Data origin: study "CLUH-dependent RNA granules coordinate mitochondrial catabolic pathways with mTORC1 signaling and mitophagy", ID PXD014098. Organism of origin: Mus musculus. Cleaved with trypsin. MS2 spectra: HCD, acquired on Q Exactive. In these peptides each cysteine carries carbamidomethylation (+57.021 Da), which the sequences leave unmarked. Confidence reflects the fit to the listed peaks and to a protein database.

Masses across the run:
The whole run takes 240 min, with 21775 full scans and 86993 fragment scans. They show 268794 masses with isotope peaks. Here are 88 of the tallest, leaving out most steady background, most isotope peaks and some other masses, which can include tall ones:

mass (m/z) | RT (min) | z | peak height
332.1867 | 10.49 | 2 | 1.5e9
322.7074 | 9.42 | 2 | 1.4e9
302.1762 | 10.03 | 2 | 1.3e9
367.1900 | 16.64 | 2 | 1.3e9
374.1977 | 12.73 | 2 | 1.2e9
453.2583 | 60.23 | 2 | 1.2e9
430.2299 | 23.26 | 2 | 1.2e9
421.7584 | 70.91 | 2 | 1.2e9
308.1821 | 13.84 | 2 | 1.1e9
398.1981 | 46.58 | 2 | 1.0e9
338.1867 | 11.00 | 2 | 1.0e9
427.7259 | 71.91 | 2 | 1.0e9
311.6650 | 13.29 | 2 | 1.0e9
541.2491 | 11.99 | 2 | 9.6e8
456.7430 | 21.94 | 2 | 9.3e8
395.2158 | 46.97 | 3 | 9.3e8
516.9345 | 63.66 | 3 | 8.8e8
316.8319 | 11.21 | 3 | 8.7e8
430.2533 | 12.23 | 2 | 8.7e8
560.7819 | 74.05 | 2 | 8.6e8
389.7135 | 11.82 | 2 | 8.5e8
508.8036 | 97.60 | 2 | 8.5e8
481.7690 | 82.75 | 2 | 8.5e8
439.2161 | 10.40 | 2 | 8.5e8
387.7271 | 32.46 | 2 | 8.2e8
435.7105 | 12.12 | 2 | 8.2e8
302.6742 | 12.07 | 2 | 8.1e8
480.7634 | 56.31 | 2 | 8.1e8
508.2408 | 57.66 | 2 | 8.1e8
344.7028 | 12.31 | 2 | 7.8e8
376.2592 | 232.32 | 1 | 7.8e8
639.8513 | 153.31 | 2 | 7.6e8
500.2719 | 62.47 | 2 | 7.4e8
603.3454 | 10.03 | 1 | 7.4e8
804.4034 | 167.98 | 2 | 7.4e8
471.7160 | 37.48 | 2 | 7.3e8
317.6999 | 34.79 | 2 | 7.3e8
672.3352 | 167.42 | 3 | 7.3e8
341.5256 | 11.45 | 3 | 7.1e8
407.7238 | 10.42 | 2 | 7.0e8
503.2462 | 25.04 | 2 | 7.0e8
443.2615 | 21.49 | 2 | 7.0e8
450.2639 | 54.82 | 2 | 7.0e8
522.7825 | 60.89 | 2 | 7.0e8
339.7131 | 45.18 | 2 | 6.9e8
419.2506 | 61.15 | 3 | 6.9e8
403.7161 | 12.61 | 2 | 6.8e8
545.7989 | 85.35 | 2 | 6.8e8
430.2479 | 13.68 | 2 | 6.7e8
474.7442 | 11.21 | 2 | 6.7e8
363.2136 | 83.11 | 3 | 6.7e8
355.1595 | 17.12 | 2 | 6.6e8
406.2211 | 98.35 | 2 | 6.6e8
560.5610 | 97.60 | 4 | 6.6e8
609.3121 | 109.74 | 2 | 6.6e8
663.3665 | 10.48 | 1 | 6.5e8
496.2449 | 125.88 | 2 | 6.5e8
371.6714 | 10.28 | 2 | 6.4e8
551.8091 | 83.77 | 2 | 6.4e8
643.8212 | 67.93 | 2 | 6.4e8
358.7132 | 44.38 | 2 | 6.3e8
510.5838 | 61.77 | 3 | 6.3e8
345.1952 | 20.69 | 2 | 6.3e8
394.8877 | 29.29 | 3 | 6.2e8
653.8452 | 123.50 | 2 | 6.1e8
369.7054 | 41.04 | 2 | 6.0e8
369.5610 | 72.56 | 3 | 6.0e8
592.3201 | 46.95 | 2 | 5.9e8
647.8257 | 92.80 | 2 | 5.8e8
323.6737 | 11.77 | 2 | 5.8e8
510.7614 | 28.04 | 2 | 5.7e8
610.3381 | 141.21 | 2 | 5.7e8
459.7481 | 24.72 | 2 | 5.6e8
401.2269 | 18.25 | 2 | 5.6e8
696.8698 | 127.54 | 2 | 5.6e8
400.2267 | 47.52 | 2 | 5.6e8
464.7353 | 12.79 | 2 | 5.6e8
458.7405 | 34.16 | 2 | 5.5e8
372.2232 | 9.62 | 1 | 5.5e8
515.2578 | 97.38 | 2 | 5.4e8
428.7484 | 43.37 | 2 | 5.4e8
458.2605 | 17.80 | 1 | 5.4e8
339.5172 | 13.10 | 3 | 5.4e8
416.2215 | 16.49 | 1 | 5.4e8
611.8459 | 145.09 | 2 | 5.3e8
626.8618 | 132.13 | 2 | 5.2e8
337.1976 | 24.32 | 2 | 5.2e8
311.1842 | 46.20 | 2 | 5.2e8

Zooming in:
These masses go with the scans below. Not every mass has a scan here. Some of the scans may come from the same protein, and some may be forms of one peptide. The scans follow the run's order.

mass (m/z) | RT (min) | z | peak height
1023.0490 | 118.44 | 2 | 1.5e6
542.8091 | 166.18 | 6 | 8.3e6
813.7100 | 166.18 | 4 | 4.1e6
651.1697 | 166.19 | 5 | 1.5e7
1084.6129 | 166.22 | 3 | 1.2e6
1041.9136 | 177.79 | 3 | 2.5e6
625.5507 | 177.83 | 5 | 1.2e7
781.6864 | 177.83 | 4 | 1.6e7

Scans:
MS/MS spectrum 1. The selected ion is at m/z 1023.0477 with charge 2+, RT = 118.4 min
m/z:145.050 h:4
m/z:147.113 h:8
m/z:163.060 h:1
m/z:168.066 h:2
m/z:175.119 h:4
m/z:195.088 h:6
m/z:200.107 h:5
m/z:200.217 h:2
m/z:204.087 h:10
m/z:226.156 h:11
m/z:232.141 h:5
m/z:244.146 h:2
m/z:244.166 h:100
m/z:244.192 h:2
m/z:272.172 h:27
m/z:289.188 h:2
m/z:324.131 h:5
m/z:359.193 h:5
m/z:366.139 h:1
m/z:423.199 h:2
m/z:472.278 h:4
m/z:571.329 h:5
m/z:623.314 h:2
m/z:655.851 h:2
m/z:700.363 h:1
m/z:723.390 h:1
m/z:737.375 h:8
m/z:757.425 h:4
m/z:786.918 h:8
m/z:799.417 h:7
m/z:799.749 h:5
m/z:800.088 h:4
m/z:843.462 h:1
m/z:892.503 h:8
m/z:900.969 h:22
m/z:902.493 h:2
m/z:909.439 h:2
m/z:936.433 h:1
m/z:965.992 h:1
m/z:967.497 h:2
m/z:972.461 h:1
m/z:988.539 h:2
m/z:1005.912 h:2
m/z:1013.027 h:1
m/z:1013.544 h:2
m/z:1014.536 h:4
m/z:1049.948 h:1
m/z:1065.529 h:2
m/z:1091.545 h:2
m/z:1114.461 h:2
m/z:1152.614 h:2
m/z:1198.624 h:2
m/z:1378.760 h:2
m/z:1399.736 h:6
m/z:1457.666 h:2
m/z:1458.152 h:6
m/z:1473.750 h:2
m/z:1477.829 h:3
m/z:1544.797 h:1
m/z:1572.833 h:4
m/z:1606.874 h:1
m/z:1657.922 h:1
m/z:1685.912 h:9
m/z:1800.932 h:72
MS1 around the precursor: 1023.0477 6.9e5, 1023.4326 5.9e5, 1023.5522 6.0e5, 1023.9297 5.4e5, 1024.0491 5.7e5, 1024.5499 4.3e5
Peak identities: 147.113 (y1); 244.166 (y2); 359.193 (y3); 472.278 (y4); 195.088 (b2); 324.131 (b3); 423.199 (b4); 623.314 (b6); 892.503 (b8); 655.851 (b12^2); 1473.750 (b13); 737.375 (b13^2); 1572.833 (b14); 786.918 (b14^2); 1685.912 (b15); 843.462 (b15^2); 1800.932 (b16); 900.969 (b16^2); 226.156 (y2-H2O); 1013.544 (precursor-H2O^2)
Candidate sequences:
#1 GHEVTVLRPSAYYVLDPK isolated at M+1 99%

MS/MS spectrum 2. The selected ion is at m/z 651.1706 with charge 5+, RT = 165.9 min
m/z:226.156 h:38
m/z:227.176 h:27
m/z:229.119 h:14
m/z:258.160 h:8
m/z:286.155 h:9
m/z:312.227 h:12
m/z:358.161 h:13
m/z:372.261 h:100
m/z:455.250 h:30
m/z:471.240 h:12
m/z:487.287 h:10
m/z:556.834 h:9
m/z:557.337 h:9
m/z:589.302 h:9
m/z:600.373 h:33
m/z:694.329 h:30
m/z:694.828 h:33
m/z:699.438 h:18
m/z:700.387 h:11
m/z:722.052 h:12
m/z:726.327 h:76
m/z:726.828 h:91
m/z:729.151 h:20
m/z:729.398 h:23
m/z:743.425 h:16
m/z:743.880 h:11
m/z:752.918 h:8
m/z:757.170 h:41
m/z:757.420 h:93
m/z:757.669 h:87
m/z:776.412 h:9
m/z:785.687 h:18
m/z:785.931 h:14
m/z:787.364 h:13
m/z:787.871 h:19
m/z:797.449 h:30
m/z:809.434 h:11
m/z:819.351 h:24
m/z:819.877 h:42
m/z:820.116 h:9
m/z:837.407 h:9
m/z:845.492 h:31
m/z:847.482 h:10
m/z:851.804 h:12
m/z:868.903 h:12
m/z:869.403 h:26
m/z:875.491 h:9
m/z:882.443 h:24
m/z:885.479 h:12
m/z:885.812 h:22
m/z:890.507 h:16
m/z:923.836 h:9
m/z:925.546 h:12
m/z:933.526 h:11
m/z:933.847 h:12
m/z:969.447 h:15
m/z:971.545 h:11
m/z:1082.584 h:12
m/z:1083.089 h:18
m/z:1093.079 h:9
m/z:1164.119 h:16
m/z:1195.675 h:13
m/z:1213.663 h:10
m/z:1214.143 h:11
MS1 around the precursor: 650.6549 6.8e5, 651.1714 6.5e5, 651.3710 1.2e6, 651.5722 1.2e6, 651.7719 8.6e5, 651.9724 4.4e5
Peak identities: 372.261 (y3); 487.287 (y4); 600.373 (y5); 699.438 (y6); 875.491 (y15^2); 971.545 (y25^3); 227.176 (b2); 1195.675 (b21^2); 797.449 (b21^3); 851.804 (b22^3); 845.492 (y7-NH3); 358.161 (int LDE)
Candidate sequences:
#1 IILDELVQRGHEVTVLRPSAYYVLDPKK 90%

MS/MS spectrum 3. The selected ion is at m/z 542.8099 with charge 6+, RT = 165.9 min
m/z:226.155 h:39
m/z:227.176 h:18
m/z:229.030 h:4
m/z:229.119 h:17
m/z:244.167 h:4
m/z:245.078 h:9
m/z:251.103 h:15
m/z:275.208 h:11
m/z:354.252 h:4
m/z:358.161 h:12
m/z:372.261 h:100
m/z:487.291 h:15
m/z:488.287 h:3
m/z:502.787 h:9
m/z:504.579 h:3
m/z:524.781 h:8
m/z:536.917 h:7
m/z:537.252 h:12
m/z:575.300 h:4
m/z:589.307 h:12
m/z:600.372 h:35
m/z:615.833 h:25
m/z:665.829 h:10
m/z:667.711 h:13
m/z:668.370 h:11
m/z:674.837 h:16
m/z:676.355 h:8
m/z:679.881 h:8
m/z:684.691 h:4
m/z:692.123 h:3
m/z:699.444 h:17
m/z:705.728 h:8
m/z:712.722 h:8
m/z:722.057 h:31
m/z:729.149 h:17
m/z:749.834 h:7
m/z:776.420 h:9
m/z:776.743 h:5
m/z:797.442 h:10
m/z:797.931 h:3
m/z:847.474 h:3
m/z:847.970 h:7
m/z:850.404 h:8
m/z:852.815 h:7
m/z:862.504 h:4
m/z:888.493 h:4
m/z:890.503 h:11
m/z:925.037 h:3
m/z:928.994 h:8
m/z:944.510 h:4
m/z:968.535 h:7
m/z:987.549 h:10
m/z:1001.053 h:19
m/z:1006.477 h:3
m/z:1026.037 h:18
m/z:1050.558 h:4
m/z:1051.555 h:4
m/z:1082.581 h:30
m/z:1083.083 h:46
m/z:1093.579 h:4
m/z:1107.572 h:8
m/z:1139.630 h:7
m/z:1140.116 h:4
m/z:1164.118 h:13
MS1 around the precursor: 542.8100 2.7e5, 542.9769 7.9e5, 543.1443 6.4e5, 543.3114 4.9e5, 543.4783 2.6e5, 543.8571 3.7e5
The same neutral mass as scan 2, at another charge and at about the same time. The peaks in common include that scan's b2, b21^3, y3, y4, y5 and y6.
Peak identities: 275.208 (y2); 372.261 (y3); 487.291 (y4); 600.372 (y5); 699.444 (y6); 862.504 (y7); 925.037 (y16^2); 705.728 (y18^3); 227.176 (b2); 797.442 (b21^3); 354.252 (y3-H2O); 358.161 (int LDE)
Candidate sequences:
#1 IILDELVQRGHEVTVLRPSAYYVLDPKK 90%

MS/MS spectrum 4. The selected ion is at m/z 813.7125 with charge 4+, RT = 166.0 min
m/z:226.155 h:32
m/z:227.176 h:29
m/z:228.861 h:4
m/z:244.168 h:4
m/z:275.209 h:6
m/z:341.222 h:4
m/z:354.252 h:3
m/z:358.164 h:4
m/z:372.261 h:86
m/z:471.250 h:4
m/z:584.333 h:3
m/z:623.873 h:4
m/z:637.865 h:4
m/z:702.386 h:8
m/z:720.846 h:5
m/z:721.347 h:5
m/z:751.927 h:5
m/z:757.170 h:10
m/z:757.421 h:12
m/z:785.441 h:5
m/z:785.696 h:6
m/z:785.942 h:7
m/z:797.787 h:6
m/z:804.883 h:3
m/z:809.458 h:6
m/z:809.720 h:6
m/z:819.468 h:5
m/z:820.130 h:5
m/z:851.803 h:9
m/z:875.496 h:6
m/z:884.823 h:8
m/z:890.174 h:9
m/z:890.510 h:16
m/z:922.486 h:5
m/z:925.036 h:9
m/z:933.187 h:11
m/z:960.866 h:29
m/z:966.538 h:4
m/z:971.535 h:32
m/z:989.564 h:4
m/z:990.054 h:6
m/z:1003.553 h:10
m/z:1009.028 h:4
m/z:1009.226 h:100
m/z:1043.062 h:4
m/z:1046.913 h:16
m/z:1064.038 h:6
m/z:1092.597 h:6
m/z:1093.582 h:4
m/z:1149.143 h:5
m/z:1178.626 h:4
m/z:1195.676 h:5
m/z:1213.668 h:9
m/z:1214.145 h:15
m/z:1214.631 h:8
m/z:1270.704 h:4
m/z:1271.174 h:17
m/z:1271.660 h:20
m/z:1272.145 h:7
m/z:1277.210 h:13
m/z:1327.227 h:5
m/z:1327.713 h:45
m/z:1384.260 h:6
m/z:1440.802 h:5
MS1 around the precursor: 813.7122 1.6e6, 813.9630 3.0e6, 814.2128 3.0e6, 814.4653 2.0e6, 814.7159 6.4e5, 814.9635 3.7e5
The same neutral mass as scan 2, in a different charge state and at about the same time. Recurring here: scan 2's b2, b21^2, b22^3, y3, y15^2 and y25^3.
Peak identities: 275.209 (y2); 372.261 (y3); 875.496 (y15^2); 925.036 (y16^2); 989.564 (y17^2); 819.468 (y21^3); 890.174 (y23^3); 933.187 (y24^3); 971.535 (y25^3); 1009.226 (y26^3); 757.170 (y26^4); 1046.913 (y27^3); 785.441 (y27^4); 227.176 (b2); 584.333 (b5); 637.865 (b11^2); 702.386 (b12^2); 751.927 (b13^2); 1195.676 (b21^2); 1277.210 (b22^2); 851.803 (b22^3); 884.823 (b23^3); 1440.802 (b25^2); 960.866 (b25^3); 354.252 (y3-H2O); 341.222 (y6-H2O^2); 809.458 (precursor-NH3^4); 226.155 (int PK); 358.164 (int LDE); 471.250 (int ILDE); 757.421 (y26^4+i); 785.696 (y27^4+i); 785.942 (y27^4+2i); 890.510 (y23^3+i)
Candidate sequences:
#1 IILDELVQRGHEVTVLRPSAYYVLDPKK 99%

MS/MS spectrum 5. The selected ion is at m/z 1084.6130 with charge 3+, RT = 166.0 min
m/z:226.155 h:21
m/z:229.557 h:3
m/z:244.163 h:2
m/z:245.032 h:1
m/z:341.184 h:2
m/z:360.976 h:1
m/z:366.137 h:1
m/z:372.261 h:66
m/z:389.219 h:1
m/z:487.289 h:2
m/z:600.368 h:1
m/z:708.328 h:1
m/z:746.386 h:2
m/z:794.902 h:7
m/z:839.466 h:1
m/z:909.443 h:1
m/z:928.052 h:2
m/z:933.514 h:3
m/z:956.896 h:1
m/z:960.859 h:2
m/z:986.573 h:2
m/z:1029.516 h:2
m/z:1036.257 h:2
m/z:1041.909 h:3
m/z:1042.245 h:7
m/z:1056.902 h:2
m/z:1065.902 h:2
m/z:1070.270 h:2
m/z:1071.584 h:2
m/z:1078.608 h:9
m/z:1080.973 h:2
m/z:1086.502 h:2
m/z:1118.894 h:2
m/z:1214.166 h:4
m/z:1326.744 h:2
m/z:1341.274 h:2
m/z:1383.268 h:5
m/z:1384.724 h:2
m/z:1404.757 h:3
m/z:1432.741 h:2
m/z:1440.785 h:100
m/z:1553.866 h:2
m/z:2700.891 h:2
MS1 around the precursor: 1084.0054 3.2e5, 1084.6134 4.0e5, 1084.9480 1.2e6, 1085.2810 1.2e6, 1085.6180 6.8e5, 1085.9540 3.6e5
The same neutral mass as scan 2, in a different charge state and at about the same time. The peaks in common include scan 2's y3, y4 and y5.
Peak identities: 372.261 (y3); 487.289 (y4); 600.368 (y5); 986.573 (b17^2); 1078.608 (b19^2); 1326.744 (b23^2); 1383.268 (b24^2); 1440.785 (b25^2); 226.155 (int PK); 341.184 (int DPK)
Candidate sequences:
#1 IILDELVQRGHEVTVLRPSAYYVLDPKK 60%
#2 something unlisted 40%

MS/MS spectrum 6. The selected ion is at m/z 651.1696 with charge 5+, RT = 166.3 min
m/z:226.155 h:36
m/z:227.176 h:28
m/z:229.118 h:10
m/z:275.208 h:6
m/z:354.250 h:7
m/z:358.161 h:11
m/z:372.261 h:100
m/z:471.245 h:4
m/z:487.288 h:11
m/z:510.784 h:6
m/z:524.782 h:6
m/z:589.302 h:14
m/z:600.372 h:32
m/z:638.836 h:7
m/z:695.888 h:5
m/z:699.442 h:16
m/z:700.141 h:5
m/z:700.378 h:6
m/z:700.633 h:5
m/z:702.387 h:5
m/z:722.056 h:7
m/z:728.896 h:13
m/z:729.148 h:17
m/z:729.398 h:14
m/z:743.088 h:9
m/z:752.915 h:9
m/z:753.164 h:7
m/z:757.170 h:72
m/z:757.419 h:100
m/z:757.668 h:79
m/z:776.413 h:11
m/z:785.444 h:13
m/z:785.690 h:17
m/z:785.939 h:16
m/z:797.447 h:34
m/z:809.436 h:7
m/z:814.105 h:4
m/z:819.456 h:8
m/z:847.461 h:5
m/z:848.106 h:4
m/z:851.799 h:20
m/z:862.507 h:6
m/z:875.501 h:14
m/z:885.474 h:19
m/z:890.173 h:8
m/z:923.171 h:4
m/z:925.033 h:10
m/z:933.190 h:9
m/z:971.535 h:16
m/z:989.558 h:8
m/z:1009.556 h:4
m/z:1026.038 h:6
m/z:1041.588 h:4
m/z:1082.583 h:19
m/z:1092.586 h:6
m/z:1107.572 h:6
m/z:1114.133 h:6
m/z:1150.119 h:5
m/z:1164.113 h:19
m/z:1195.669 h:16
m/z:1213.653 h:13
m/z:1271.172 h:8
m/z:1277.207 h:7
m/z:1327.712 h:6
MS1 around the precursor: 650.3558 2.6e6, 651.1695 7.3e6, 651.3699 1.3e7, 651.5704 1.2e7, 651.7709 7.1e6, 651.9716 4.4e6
The same neutral mass as scan 3, in a different charge state and at about the same time. Recurring here: scan 3's b21^3, y2, y3, y4, y5, y6, y7 and y16^2.
Peak identities: 275.208 (y2); 372.261 (y3); 487.288 (y4); 600.372 (y5); 699.442 (y6); 862.507 (y7); 875.501 (y15^2); 925.033 (y16^2); 989.558 (y17^2); 819.456 (y21^3); 890.173 (y23^3); 933.190 (y24^3); 971.535 (y25^3); 227.176 (b2); 702.387 (b12^2); 1114.133 (b20^2); 743.088 (b20^3); 1195.669 (b21^2); 797.447 (b21^3); 1277.207 (b22^2); 851.799 (b22^3); 354.250 (y3-H2O); 358.161 (int LDE); 471.245 (int ILDE)
Candidate sequences:
#1 IILDELVQRGHEVTVLRPSAYYVLDPKK 99%

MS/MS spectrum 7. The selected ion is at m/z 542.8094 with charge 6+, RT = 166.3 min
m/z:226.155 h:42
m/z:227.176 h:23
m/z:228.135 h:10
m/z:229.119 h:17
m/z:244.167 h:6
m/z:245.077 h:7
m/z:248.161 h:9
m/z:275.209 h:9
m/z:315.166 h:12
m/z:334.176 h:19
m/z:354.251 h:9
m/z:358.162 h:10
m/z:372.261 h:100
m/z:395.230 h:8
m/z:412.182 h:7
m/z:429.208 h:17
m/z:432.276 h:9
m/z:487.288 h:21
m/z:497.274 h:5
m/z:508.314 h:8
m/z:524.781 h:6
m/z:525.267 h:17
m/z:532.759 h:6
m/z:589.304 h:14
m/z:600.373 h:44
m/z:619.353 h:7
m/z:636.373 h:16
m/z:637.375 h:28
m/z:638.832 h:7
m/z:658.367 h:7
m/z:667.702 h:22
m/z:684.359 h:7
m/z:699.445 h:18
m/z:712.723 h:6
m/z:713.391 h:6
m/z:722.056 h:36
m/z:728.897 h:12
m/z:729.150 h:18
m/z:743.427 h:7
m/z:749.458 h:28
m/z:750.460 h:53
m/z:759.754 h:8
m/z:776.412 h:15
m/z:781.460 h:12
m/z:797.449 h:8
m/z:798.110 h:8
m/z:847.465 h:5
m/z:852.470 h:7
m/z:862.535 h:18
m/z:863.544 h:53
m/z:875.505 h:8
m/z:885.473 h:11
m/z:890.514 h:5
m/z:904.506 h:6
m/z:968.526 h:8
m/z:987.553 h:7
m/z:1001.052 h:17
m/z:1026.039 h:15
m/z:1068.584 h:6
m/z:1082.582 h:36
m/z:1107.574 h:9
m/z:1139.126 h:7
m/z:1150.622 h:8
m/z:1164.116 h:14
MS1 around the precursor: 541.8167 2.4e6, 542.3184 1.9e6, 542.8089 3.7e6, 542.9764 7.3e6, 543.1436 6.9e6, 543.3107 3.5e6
Same neutral mass as scan 6, at another charge and at about the same time. Shared peaks include scan 6's b2, b21^3, y2, y3, y4, y5, y6 and y15^2.
Peak identities: 275.209 (y2); 372.261 (y3); 487.288 (y4); 600.373 (y5); 699.445 (y6); 875.505 (y15^2); 852.470 (y22^3); 227.176 (b2); 797.449 (b21^3); 354.251 (y3-H2O); 358.162 (int LDE)
Candidate sequences:
#1 IILDELVQRGHEVTVLRPSAYYVLDPKK 90%

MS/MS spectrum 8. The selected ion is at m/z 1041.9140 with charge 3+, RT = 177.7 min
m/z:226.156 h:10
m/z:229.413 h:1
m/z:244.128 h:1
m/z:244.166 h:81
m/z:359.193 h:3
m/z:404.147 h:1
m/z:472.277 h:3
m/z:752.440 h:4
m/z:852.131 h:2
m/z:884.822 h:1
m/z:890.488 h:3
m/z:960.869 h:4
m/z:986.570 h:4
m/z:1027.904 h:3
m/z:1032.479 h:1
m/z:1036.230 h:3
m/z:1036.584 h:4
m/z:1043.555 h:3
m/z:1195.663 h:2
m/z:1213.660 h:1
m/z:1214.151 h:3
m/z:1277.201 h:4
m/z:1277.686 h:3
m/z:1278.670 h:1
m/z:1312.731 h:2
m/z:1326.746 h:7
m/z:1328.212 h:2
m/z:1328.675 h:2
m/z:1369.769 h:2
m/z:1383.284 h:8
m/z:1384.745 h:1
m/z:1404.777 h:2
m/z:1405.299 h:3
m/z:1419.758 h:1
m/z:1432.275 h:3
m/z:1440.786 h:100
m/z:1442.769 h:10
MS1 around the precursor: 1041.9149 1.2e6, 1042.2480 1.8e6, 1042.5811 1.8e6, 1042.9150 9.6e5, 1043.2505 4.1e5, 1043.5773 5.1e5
Against scan 6, this peptide measures about 128.09 Da lighter. Recurring here: that scan's b21^2 and b22^2. Shifted by that mass: that scan's y3 to 244.166 (y2 here), y4 to 359.193 (y3 here), y5 to 472.277 (y4 here).
Peak identities: 244.166 (y2); 359.193 (y3); 472.277 (y4); 1214.151 (y21^2); 986.570 (b17^2); 1195.663 (b21^2); 1277.201 (b22^2); 1383.284 (b24^2); 1440.786 (b25^2); 226.156 (y2-H2O); 1432.275 (b25-NH3^2); 1036.230 (precursor-NH3^3)
Candidate sequences:
#1 IILDELVQRGHEVTVLRPSAYYVLDPK 90%

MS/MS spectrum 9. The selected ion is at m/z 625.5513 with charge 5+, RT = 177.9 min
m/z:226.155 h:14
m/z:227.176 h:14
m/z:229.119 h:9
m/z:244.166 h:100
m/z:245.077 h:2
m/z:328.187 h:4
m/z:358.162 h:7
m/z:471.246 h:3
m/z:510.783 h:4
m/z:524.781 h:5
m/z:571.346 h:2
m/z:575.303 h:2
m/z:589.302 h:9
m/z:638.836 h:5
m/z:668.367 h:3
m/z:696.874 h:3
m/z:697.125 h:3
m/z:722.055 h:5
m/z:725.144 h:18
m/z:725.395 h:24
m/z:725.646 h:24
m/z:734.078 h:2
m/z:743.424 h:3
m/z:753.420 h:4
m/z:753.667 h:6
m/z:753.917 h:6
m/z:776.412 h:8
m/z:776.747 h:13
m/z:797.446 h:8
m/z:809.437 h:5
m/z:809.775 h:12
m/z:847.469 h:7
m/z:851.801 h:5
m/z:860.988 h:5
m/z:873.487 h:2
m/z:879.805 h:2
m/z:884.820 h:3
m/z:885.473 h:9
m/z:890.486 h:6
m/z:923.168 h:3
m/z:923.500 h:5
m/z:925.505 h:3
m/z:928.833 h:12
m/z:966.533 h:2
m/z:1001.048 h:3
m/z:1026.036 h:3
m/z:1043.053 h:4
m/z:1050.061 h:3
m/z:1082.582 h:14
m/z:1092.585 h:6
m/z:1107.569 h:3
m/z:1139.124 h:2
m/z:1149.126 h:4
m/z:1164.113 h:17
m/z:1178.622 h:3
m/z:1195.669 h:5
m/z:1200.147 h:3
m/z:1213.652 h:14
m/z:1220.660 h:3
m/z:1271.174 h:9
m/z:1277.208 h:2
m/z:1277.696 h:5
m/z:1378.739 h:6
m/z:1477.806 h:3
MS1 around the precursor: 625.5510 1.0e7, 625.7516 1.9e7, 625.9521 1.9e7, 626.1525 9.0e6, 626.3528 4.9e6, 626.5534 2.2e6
Same neutral mass as scan 8, in a different charge state and at about the same time. Shared peaks include that scan's b21^2, b22^2 and y2.
Peak identities: 244.166 (y2); 571.346 (y5); 860.988 (y15^2); 925.505 (y16^2); 734.078 (y19^3); 776.747 (y20^3); 809.775 (y21^3); 847.469 (y22^3); 890.486 (y23^3); 928.833 (y24^3); 966.533 (y25^3); 227.176 (b2); 1195.669 (b21^2); 797.446 (b21^3); 1277.208 (b22^2); 851.801 (b22^3); 884.820 (b23^3); 226.155 (y2-H2O); 328.187 (int VLD); 358.162 (int LDE); 471.246 (int ILDE)
Candidate sequences:
#1 IILDELVQRGHEVTVLRPSAYYVLDPK 99%

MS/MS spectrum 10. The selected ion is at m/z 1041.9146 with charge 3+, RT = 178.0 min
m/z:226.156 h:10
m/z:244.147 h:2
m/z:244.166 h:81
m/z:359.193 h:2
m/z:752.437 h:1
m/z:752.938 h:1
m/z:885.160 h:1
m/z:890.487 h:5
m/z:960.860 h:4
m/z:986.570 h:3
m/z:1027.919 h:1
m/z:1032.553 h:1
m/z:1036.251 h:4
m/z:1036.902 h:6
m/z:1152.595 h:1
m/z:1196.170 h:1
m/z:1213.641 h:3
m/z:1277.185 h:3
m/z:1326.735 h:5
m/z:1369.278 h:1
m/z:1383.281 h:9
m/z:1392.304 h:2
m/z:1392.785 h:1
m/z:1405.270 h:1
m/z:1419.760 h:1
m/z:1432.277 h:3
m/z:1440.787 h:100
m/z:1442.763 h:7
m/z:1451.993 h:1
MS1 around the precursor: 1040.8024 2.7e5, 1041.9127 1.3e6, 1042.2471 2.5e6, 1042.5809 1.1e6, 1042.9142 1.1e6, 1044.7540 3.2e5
The same precursor as scan 8 and at about the same time. The peaks in common include that scan's b17^2, b22^2, b24^2, b25^2, y2 and y3.
Peak identities: 244.166 (y2); 359.193 (y3); 1152.595 (y10); 986.570 (b17^2); 1277.185 (b22^2); 1326.735 (b23^2); 1383.281 (b24^2); 1440.787 (b25^2); 226.156 (y2-H2O); 1432.277 (b25-NH3^2)
Candidate sequences:
#1 IILDELVQRGHEVTVLRPSAYYVLDPK 60%
#2 something unlisted 40%

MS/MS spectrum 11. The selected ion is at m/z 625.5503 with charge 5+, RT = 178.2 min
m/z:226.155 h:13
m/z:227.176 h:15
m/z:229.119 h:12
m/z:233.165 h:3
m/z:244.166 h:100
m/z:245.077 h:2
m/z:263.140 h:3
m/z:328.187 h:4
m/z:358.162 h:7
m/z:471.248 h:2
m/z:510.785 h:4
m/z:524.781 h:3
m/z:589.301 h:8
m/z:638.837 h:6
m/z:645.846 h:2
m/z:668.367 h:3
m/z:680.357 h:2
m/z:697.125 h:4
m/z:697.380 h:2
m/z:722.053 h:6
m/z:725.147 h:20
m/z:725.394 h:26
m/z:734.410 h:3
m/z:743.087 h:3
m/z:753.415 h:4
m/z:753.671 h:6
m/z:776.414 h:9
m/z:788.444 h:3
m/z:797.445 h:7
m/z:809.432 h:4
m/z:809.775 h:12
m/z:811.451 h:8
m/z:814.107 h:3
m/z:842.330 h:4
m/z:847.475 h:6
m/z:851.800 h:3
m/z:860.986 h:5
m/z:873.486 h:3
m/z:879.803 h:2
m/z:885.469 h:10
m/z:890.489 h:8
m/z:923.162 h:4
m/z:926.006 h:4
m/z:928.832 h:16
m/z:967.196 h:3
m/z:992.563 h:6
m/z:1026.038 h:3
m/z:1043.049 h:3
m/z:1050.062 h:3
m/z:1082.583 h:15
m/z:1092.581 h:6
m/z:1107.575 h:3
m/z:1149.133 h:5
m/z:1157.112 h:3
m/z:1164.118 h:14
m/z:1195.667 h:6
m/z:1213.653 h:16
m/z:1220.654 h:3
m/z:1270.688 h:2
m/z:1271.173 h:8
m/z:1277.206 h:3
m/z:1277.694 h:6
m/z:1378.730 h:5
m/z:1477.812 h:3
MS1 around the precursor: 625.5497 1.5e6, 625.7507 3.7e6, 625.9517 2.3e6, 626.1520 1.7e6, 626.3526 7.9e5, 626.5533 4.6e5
The same precursor as scan 9 and at about the same time. Recurring here: scan 9's b22^2, b22^3, y2, y15^2, y21^3, y22^3, y23^3 and y24^3.
Peak identities: 244.166 (y2); 734.410 (y6); 811.451 (y14^2); 860.986 (y15^2); 809.775 (y21^3); 847.475 (y22^3); 890.489 (y23^3); 928.832 (y24^3); 227.176 (b2); 743.087 (b20^3); 1195.667 (b21^2); 797.445 (b21^3); 1277.206 (b22^2); 851.800 (b22^3); 226.155 (y2-H2O); 645.846 (y11-H2O^2); 229.119 (int LD); 245.077 (int DE); 263.140 (int YV); 328.187 (int VLD); 358.162 (int LDE); 471.248 (int ILDE)
Candidate sequences:
#1 IILDELVQRGHEVTVLRPSAYYVLDPK 90%

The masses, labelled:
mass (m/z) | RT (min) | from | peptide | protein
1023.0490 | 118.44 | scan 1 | GHEVTVLRPSAYYVLDPK isolated at M+1 | Ugt2b17
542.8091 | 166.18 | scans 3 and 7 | IILDELVQRGHEVTVLRPSAYYVLDPKK | Ugt2b17
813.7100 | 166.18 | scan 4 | IILDELVQRGHEVTVLRPSAYYVLDPKK | Ugt2b17
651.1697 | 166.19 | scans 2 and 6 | IILDELVQRGHEVTVLRPSAYYVLDPKK | Ugt2b17
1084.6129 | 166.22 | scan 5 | IILDELVQRGHEVTVLRPSAYYVLDPKK (uncertain) | Ugt2b17, if the peptide is right
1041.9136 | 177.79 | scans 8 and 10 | IILDELVQRGHEVTVLRPSAYYVLDPK | Ugt2b17
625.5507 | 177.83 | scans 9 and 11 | IILDELVQRGHEVTVLRPSAYYVLDPK | Ugt2b17
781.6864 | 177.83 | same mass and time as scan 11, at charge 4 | IILDELVQRGHEVTVLRPSAYYVLDPK | Ugt2b17

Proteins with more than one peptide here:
- Scans 1, 2, 3, 4, 6, 7, 8, 9 and 11: 3 peptides of UDP-glucuronosyltransferase 2B17 (Ugt2b17, P17717). These scans cover residues 41-68 of its 530 residues. Scans 5 and 10 may belong here too.